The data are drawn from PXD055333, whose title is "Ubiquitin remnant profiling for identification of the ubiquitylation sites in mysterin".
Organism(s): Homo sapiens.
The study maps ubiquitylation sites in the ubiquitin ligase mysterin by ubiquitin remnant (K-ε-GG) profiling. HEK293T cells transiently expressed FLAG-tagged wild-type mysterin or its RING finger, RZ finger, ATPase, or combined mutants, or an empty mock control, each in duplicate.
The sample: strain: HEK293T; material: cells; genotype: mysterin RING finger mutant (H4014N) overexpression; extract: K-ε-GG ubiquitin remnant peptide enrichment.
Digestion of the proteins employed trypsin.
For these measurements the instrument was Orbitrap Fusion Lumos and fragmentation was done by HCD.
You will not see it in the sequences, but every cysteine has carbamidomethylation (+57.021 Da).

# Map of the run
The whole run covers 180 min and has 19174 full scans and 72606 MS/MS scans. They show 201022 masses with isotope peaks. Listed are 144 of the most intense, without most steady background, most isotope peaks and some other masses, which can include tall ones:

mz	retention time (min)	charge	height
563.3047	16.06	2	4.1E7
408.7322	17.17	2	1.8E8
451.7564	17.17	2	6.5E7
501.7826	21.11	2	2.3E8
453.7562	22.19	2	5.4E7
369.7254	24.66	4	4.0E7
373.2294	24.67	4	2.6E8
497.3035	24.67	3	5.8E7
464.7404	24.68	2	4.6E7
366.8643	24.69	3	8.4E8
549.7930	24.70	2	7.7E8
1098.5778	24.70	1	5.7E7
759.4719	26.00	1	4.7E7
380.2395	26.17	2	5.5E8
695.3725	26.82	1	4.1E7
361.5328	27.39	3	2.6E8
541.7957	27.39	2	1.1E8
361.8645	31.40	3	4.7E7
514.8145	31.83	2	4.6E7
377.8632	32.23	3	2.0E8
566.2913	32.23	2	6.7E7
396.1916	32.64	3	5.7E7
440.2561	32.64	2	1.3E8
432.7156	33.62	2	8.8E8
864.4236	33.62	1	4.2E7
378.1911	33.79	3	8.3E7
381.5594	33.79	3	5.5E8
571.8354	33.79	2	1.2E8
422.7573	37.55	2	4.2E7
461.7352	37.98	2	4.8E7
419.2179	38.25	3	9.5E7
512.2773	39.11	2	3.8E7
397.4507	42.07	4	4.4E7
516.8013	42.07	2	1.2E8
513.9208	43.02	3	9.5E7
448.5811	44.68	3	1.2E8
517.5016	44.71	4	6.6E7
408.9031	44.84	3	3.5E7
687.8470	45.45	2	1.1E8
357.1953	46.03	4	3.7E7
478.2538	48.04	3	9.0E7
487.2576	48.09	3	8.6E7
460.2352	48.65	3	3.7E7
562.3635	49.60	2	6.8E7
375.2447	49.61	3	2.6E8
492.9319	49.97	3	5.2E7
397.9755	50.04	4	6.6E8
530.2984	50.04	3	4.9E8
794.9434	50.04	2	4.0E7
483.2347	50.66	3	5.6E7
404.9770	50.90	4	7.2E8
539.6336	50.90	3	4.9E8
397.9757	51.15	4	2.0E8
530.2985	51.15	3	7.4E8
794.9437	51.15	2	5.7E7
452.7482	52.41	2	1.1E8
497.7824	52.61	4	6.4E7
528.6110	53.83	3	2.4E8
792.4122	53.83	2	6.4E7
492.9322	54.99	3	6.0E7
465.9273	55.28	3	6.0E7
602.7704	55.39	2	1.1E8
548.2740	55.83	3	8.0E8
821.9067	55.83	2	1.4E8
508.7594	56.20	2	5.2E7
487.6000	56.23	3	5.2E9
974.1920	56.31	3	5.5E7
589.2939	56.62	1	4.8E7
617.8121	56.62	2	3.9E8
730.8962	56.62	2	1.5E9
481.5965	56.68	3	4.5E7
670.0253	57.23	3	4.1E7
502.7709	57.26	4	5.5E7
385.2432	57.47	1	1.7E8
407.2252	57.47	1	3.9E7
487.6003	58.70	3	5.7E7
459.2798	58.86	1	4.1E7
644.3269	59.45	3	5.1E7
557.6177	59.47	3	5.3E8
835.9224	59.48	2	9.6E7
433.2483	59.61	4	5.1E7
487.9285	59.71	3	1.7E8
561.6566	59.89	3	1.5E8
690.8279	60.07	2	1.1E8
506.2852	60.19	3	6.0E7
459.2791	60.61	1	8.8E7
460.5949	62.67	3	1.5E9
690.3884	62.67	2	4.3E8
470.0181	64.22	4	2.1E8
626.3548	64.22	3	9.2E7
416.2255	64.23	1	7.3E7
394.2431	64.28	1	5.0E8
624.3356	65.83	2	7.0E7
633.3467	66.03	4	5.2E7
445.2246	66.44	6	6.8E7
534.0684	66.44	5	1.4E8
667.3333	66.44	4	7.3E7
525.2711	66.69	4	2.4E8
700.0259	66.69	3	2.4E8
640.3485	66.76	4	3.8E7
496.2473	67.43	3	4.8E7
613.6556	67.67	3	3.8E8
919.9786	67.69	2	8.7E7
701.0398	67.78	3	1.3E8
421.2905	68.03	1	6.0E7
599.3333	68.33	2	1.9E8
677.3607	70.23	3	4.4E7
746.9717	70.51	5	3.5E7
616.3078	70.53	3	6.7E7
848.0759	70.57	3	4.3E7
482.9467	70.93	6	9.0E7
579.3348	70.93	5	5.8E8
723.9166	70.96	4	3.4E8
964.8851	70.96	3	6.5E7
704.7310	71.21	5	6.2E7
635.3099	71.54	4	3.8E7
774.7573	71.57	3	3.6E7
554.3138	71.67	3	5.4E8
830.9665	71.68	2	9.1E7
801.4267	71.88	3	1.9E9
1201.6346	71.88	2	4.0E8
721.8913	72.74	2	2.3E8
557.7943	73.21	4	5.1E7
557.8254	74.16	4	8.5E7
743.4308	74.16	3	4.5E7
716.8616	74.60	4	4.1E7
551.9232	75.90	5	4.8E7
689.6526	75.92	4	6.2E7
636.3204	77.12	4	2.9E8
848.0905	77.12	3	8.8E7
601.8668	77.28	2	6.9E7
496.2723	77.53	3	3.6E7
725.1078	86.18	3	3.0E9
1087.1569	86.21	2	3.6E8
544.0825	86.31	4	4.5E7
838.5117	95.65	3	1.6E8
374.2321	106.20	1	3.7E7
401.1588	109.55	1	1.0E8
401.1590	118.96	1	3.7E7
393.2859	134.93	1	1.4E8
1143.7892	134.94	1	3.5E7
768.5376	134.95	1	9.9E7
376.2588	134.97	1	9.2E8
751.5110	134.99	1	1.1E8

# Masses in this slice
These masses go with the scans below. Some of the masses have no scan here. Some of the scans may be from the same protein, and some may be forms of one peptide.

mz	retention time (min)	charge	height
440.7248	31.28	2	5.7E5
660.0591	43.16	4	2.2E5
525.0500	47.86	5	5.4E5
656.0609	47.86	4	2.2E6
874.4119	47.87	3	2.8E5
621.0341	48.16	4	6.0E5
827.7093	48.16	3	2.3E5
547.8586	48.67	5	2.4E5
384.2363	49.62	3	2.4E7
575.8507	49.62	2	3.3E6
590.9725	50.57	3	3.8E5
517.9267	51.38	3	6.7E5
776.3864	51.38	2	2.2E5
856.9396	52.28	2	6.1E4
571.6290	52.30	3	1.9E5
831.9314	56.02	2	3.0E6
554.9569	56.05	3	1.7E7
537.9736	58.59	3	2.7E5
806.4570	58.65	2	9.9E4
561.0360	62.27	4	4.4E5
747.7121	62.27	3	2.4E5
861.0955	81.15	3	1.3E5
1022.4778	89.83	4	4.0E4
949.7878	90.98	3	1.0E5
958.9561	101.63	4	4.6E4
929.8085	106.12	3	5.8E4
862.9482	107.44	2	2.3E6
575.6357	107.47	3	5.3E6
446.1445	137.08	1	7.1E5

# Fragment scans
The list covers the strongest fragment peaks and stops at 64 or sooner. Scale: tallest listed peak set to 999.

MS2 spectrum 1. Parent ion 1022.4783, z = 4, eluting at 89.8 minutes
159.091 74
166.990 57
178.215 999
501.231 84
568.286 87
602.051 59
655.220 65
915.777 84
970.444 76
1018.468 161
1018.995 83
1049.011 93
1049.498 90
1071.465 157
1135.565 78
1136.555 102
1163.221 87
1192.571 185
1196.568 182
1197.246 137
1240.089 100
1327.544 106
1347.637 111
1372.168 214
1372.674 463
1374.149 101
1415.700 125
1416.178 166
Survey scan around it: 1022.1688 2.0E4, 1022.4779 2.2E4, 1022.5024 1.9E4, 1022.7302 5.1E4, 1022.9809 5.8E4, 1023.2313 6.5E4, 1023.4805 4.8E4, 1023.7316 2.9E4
Peak annotations: 1372.674 = y22++ isotope, 1372.168 = y22++, 1192.571 = y10+, 1071.465 = b11+, 1415.700 = y23++, 1327.544 = b13-NH3+, 1049.011 = y16++, 568.286 = y9++, 501.231 = b5+, 1135.565 = y9+, 159.091 = imm. W
Top candidate: TPSNTPSAEADWSPGLELHPDYK[+114.0429]TWGPEQVCSFLR - 60%

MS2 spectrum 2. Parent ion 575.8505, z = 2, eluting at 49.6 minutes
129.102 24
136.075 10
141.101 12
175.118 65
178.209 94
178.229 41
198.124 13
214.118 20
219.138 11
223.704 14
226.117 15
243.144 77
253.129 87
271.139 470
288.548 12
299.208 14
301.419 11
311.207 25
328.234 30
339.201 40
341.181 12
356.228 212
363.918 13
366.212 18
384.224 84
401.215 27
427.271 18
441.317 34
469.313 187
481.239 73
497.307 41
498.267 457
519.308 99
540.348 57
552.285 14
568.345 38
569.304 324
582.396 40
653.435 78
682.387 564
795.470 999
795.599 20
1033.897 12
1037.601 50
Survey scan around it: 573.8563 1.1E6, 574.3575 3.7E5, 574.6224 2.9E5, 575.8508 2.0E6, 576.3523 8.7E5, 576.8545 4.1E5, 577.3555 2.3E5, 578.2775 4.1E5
Peak annotations: 795.470 = y7+, 682.387 = y6+, 498.267 = y4+, 569.304 = y5+, 356.228 = b2+, 469.313 = b3+, 519.308 = y8++, 653.435 = b5+, 481.239 = y4-NH3+, 175.118 = y1+, 540.348 = internal K[+114.0429]IIA, 1037.601 = y8+, 582.396 = b4+, 339.201 = b2-NH3+, 441.317 = a3+, 328.234 = a2+, 401.215 = y3+
Top candidate: IK[+114.0429]IIAPPER - 99%

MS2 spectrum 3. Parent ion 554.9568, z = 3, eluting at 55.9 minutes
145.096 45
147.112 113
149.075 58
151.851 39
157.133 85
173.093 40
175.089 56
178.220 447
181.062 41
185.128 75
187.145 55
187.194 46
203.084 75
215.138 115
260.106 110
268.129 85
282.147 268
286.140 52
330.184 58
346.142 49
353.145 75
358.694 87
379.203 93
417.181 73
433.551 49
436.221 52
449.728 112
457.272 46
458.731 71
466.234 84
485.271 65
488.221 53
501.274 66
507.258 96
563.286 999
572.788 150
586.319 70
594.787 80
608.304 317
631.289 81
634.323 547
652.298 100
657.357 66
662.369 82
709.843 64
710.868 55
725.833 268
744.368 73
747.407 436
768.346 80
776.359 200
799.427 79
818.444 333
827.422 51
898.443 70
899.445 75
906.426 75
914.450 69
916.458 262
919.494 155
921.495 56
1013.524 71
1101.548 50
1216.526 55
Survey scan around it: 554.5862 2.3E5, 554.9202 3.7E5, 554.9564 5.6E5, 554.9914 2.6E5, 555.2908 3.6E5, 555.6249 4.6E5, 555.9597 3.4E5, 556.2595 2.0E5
Peak annotations: 563.286 = y5+, 634.323 = y6+, 747.407 = y7+, 818.444 = y8+, 282.147 = y5++, 916.458 = b7+, 919.494 = y9+, 215.138 = internal IT, 147.112 = y1+, 449.728 = b7-H2O++, 260.106 = b2+, 379.203 = y3+, 157.133 = internal AL-CO, 268.129 = internal PST-H2O, 466.234 = y4+, 631.289 = b4+, 185.128 = internal AL, 899.445 = b7-H2O+ isotope, 417.181 = internal PSTM, 744.368 = b5+, 458.731 = b7++, 586.319 = internal K[+114.0429]EIT, 898.443 = b7-H2O+, 485.271 = internal K[+114.0429]EI, 187.145 = internal IT-CO, 286.140 = internal PST, 145.096 = internal TA-CO, 173.093 = internal TA
Top candidate: MQK[+114.0429]EITALAPSTMK - 99%

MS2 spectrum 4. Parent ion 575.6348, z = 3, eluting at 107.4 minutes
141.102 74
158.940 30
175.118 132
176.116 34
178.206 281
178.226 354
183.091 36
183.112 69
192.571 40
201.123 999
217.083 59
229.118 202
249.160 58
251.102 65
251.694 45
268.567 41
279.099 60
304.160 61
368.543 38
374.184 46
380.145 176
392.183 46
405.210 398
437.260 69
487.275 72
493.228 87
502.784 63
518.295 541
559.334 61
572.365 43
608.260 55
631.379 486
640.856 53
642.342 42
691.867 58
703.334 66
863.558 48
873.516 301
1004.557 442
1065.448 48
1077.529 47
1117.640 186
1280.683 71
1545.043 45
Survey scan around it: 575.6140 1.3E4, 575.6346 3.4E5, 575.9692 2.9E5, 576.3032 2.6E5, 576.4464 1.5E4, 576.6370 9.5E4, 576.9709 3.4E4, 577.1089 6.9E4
Peak annotations: 201.123 = a2+, 518.295 = y4+, 631.379 = y5+, 1004.557 = y7+, 405.210 = y3+, 873.516 = y6+, 229.118 = b2+, 1117.640 = y8+, 380.145 = internal TDY, 175.118 = y1+, 493.228 = internal LTDY, 1280.683 = y9+, 437.260 = y6++, 703.334 = b6-H2O+, 251.102 = internal DY-CO, 502.784 = y7++, 304.160 = y2+, 559.334 = y8++, 279.099 = internal DY, 217.083 = internal TD, 608.260 = b5+, 640.856 = y9++, 392.183 = internal DYL, 374.184 = internal MK[+114.0429]
Top candidate: DLTDYLMK[+114.0429]ILTER - 99%

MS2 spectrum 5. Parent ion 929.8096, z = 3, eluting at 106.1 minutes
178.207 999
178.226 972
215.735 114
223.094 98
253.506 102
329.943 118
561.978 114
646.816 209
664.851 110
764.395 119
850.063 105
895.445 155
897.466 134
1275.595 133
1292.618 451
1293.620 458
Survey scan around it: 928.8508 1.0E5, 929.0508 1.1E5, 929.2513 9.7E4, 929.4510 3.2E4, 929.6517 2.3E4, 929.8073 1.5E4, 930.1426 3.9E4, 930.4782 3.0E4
Peak annotations: 1293.620 = y9+ isotope, 1292.618 = y9+, 646.816 = y9++, 895.445 = y6+, 1275.595 = y9-NH3+, 764.395 = y5+
Top candidate: GVPGPFLVCGPLSTLPNWMAEFK[+114.0429]R - 60%

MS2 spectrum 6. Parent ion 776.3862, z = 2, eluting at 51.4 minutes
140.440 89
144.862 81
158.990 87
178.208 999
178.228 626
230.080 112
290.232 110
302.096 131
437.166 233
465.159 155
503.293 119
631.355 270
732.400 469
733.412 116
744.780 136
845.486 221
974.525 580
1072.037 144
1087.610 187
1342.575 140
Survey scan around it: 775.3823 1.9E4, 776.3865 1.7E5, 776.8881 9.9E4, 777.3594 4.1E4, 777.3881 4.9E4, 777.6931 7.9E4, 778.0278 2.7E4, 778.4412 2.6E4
Peak annotations: 974.525 = y9+, 732.400 = y7+, 631.355 = y6+, 437.166 = a4+, 845.486 = y8+, 1087.610 = y10+, 465.159 = b4+, 302.096 = b3+, 503.293 = y4+
Top candidate: ADDYIEITGAGGK[+114.0429]K - 95%; or ADDYIEITGAGGKK[+114.0429] - 5%
These differ only in where the modification sits.

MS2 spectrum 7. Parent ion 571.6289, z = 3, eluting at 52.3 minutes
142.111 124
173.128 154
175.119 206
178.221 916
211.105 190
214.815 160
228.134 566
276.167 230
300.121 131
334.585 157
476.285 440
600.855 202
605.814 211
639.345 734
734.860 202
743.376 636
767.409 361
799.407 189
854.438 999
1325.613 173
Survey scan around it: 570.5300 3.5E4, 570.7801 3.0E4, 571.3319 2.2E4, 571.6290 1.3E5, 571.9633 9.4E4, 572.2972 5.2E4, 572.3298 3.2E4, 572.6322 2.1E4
Peak annotations: 854.438 = y7+, 639.345 = y5+, 743.376 = y12++, 228.134 = b2+, 476.285 = y4+, 767.409 = y6+, 276.167 = y2+, 605.814 = y9++, 175.119 = y1+, 734.860 = y12-NH3++, 211.105 = b2-NH3+
Top candidate: VQFGANK[+114.0429]SQYSLTR - 99%

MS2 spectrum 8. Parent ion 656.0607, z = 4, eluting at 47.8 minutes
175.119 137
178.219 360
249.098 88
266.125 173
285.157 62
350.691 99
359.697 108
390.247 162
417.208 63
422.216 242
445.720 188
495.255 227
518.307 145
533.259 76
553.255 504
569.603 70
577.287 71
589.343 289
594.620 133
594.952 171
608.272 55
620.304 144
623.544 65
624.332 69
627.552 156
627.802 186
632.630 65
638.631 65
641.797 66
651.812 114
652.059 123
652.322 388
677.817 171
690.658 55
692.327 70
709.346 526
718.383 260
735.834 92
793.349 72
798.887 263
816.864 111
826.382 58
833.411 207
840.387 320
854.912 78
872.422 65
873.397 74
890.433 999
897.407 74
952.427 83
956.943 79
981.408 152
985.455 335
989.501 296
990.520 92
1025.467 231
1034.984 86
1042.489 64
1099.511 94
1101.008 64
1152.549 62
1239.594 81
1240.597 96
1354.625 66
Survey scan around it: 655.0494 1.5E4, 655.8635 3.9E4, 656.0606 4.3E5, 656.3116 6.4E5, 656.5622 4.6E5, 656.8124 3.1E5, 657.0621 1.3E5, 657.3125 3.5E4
Peak annotations: 890.433 = y8+, 709.346 = b7+, 553.255 = b5+, 652.322 = b6+, 985.455 = y17++, 840.387 = b8+, 989.501 = y9+, 589.343 = y5+, 798.887 = y13++, 718.383 = y6+, 422.216 = b4+, 1025.467 = b10+, 495.255 = y9++, 833.411 = y7+, 445.720 = y8++, 266.125 = b2+, 677.817 = y12++, 594.952 = y15+++ isotope, 390.247 = y3+, 518.307 = y4+, 620.304 = y11++, 175.119 = y1+, 594.620 = y15+++, 652.059 = p-NH3++++ isotope, 651.812 = p-NH3++++, 816.864 = b14++, 359.697 = y6++, 350.691 = y6-H2O++, 1240.597 = y11+ isotope, 249.098 = b2-NH3+, 1034.984 = y18++, 952.427 = b17++, 1239.594 = y11+, 956.943 = y16++, 873.397 = y8-NH3+, 897.407 = b9+, 692.327 = b7-NH3+, 624.332 = a6+, 1354.625 = y12+, 872.422 = y8-H2O+, 417.208 = y7++, 285.157 = internal QGV, 608.272 = internal K[+114.0429]DSY
Top candidate: HQGVMVGMGQK[+114.0429]DSYVGDEAQSKR - 99%

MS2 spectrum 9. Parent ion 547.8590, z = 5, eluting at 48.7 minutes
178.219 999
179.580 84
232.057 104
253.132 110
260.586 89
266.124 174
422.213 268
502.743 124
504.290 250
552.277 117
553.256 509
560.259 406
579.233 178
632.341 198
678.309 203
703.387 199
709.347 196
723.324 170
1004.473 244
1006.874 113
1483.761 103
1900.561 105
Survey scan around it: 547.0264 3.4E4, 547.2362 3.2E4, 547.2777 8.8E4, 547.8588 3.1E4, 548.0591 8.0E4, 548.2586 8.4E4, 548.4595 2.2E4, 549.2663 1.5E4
Peak annotations: 553.256 = b5+, 422.213 = b4+, 504.290 = y3+, 1004.473 = y8+, 703.387 = y5+, 709.347 = b7+, 266.124 = b2+, 502.743 = y8++, 552.277 = y9++
Top candidate: HQGVMVGMGQK[+114.0429]DSYVGDEAQSK[+114.0429]R - 30%

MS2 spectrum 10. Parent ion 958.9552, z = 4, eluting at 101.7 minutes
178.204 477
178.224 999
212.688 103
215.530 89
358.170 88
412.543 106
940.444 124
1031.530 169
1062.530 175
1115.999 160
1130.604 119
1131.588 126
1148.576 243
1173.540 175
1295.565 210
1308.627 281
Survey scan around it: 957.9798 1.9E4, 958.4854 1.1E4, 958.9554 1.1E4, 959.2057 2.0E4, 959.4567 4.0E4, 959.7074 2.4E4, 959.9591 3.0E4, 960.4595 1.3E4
Peak annotations: 1295.565 = y20++, 1031.530 = b9+, 940.444 = y7+, 1130.604 = b10+
Top candidate: LKAEDFIVDVINMDYGMQEK[+114.0429]NPIDHVSFYCK - 55%

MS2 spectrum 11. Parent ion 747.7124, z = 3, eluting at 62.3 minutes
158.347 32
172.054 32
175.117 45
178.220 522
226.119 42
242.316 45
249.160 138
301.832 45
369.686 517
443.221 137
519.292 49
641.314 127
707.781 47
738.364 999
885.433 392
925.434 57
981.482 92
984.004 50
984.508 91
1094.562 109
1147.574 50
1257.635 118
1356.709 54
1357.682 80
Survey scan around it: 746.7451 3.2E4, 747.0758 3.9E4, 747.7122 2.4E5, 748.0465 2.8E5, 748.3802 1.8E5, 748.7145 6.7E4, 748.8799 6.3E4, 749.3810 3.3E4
Peak annotations: 738.364 = y7+, 369.686 = y7++, 885.433 = y8+, 249.160 = a2+, 443.221 = y8++, 641.314 = y6+, 1257.635 = b10+, 1094.562 = b9+, 984.508 = y9+, 1356.709 = b11+, 1147.574 = y10+, 519.292 = b3+, 175.117 = y1+, 226.119 = internal PGA
Top candidate: YIK[+114.0429]QLGGGYYVFPGASHNR - 90%

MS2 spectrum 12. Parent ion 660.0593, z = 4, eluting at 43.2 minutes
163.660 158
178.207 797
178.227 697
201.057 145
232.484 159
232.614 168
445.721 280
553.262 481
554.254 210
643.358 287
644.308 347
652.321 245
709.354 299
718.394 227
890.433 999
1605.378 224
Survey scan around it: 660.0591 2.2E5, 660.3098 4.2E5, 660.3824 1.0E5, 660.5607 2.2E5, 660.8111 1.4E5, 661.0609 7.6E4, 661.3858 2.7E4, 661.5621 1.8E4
Against scan 8, the neutral mass is about 15.99 Da heavier. The peaks in common include scan 8's b5+, b6+, b7+, y6+, y8+ and y8++.
Peak annotations: 890.433 = y8+, 553.262 = b5+, 709.354 = b7+, 445.721 = y8++, 652.321 = b6+, 718.394 = y6+
Top candidate: HQGVMVGM[+15.9949]GQK[+114.0429]DSYVGDEAQSKR - 60%

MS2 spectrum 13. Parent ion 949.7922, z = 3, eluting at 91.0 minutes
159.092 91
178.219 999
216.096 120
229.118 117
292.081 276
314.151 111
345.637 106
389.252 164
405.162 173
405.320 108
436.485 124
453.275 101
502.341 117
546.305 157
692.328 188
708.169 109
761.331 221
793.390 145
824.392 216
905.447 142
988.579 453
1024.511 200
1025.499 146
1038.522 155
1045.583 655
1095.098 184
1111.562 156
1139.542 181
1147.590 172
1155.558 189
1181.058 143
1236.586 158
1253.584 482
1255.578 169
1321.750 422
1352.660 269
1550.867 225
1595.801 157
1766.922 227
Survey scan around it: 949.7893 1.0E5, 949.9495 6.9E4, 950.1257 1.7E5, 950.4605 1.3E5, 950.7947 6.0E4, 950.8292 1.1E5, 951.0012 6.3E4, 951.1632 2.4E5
Peak annotations: 1253.584 = b11+, 1352.660 = y11+, 824.392 = y6+, 1024.511 = y8+, 692.328 = b5+, 1139.542 = y9+, 1236.586 = b11-NH3+, 546.305 = y4+, 216.096 = b2+, 159.092 = imm. W
Top candidate: SQSFK[+114.0429]GGNYAVELVNDSLYDWNVK - 90%

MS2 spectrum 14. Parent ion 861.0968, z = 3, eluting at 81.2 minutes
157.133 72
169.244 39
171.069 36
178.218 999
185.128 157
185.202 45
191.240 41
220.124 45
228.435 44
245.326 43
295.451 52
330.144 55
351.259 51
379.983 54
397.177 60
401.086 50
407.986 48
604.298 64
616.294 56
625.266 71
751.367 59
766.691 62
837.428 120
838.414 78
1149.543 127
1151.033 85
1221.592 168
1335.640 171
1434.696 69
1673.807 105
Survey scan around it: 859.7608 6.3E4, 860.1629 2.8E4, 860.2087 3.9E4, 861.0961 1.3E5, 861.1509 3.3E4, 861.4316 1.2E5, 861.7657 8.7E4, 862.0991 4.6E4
Peak annotations: 1335.640 = y10+, 1221.592 = y9+, 185.128 = b2+, 1149.543 = y19++, 837.428 = y14++, 1673.807 = y14+, 157.133 = a2+, 625.266 = internal PSYYN, 1434.696 = y11+, 604.298 = y5+, 751.367 = y6+
Top candidate: IAVPSYYNPAAVNPMK[+114.0429]FAEQEK - 90%

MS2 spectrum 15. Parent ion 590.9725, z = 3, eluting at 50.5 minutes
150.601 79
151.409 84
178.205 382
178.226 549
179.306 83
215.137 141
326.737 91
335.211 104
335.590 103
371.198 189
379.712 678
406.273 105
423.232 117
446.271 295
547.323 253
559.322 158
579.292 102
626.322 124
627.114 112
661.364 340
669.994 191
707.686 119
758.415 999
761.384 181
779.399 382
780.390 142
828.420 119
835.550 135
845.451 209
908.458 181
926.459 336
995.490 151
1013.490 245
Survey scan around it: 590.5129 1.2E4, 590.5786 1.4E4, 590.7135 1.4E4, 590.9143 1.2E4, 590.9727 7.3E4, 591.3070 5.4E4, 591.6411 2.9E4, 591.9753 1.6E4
Peak annotations: 758.415 = y6+, 379.712 = y6++, 661.364 = y5+, 926.459 = b8+, 1013.490 = b9+, 845.451 = y7+, 371.198 = y6-NH3++, 995.490 = b9-H2O+, 828.420 = y7-NH3+, 423.232 = y7++
Top candidate: DGLAPEK[+114.0429]TSPDRDKK - 60%

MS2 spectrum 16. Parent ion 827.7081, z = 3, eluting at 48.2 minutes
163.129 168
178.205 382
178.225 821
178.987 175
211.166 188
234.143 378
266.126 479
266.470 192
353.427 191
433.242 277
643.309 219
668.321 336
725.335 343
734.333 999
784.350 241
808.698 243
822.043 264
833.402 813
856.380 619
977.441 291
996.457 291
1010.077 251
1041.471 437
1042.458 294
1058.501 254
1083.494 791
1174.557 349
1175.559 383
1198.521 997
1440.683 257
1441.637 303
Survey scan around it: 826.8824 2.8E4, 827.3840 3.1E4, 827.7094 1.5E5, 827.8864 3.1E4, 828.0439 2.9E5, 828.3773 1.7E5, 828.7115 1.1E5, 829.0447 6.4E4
Peak annotations: 734.333 = y7+, 1198.521 = y11+, 833.402 = y8+, 1083.494 = y10+, 856.380 = b8+, 266.126 = b2+, 1041.471 = b10+, 234.143 = y2+, 725.335 = b7+, 668.321 = b6+, 996.457 = y9+, 433.242 = y4+, 822.043 = p-NH3+++, 1440.683 = y12+
Top candidate: HQGVM[+15.9949]VGMGQK[+114.0429]DSYVGDEAQSK - 99%

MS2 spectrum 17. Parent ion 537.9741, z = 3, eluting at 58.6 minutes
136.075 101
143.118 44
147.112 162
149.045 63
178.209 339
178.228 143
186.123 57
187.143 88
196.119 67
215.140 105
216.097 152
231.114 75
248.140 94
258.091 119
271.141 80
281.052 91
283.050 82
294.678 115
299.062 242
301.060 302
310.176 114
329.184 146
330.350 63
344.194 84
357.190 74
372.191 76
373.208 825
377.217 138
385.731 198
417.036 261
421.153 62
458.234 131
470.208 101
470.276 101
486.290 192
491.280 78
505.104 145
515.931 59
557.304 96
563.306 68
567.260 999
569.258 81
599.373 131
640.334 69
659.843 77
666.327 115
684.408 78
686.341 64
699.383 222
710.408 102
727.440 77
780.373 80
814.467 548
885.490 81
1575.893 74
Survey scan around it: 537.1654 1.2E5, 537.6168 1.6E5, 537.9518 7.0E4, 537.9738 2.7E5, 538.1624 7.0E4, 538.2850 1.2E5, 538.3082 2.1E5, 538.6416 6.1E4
Peak annotations: 373.208 = y3+, 814.467 = y7+, 699.383 = b5+, 486.290 = y4+, 147.112 = y1+, 329.184 = internal SQL, 458.234 = internal TK[+114.0429]N, 599.373 = y5+, 215.140 = b2+, 710.408 = y6-NH3+, 187.143 = a2+, 885.490 = b7+, 727.440 = y6+
Top candidate: ITK[+114.0429]NQVSQLLPEK - 99%

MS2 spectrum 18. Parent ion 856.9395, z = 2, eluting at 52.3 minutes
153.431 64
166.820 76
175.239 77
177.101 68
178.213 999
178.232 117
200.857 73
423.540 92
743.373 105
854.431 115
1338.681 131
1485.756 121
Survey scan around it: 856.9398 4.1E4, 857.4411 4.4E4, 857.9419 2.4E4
Peak annotations: 1338.681 = y11+, 1485.756 = y12+, 854.431 = y7+, 743.373 = y12++
Top candidate: VQFGANK[+114.0429]SQYSLTR - 60%

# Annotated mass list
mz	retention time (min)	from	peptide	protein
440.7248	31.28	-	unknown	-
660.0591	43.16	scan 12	HQGVMVGM[+15.9949]GQK[+114.0429]DSYVGDEAQSKR (uncertain)	ACTG1 (or a close relative), if the peptide is right
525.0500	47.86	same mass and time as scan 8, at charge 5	HQGVMVGMGQK[+114.0429]DSYVGDEAQSKR	ACTG1 (or a close relative)
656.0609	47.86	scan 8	HQGVMVGMGQK[+114.0429]DSYVGDEAQSKR	ACTG1 (or a close relative)
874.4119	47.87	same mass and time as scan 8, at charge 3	HQGVMVGMGQK[+114.0429]DSYVGDEAQSKR	ACTG1 (or a close relative)
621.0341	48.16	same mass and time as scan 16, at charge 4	HQGVM[+15.9949]VGMGQK[+114.0429]DSYVGDEAQSK	ACTG1 (or a close relative)
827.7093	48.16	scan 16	HQGVM[+15.9949]VGMGQK[+114.0429]DSYVGDEAQSK	ACTG1 (or a close relative)
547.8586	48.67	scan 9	HQGVMVGMGQK[+114.0429]DSYVGDEAQSK[+114.0429]R (only a guess)	ACTG1 (or a close relative), if the peptide is right
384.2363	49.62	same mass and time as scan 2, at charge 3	IK[+114.0429]IIAPPER	ACTG1 (or a close relative)
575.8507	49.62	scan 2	IK[+114.0429]IIAPPER	ACTG1 (or a close relative)
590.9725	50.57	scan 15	DGLAPEK[+114.0429]TSPDRDKK (uncertain)	RSRC2, if the peptide is right
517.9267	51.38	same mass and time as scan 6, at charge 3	ADDYIEITGAGGK[+114.0429]K (site uncertain)	SAMHD1
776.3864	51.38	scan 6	ADDYIEITGAGGK[+114.0429]K (site uncertain)	SAMHD1
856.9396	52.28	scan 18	VQFGANK[+114.0429]SQYSLTR (uncertain)	UBE2Q1, if the peptide is right
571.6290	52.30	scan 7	VQFGANK[+114.0429]SQYSLTR	UBE2Q1
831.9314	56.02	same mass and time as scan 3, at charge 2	MQK[+114.0429]EITALAPSTMK	ACTG1 (or a close relative)
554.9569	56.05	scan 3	MQK[+114.0429]EITALAPSTMK	ACTG1 (or a close relative)
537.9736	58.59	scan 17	ITK[+114.0429]NQVSQLLPEK	SAMHD1
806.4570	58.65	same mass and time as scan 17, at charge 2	ITK[+114.0429]NQVSQLLPEK	SAMHD1
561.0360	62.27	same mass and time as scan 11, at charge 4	YIK[+114.0429]QLGGGYYVFPGASHNR	SAMHD1
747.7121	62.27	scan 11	YIK[+114.0429]QLGGGYYVFPGASHNR	SAMHD1
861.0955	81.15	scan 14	IAVPSYYNPAAVNPMK[+114.0429]FAEQEK	RSRC2
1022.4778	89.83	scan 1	TPSNTPSAEADWSPGLELHPDYK[+114.0429]TWGPEQVCSFLR (uncertain)	SAMHD1, if the peptide is right
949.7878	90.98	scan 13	SQSFK[+114.0429]GGNYAVELVNDSLYDWNVK	UBE2Q1
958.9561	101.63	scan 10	LKAEDFIVDVINMDYGMQEK[+114.0429]NPIDHVSFYCK (uncertain)	SAMHD1, if the peptide is right
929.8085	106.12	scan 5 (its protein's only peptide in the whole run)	GVPGPFLVCGPLSTLPNWMAEFK[+114.0429]R (uncertain)	HELLS, if the peptide is right (rests on one peptide)
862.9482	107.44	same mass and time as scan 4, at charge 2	DLTDYLMK[+114.0429]ILTER	ACTG1 (or a close relative)
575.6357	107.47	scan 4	DLTDYLMK[+114.0429]ILTER	ACTG1 (or a close relative)
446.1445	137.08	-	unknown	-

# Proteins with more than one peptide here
- Scans 2, 3, 4, 8 and 16: 5 peptides of Actin, cytoplasmic 2 (ACTG1, P63261). These scans cover residues 40-62, 184-196 and 313-335 of its 375 residues. Each could also come from a close relative. Scans 9 and 12 may belong here too.
- Scans 6, 11 and 17: 3 peptides of Deoxynucleoside triphosphate triphosphohydrolase SAMHD1 (SAMHD1, Q9Y3Z3). These scans cover residues 146-164, 393-406 and 532-544 of its 626 residues. Scans 1 and 10 may belong here too.
- Scans 7 and 13: 2 peptides of Ubiquitin-conjugating enzyme E2 Q1 (UBE2Q1, Q7Z7E8). These scans cover residues 266-289 and 384-397 of its 422 residues. Scan 18 may belong here too.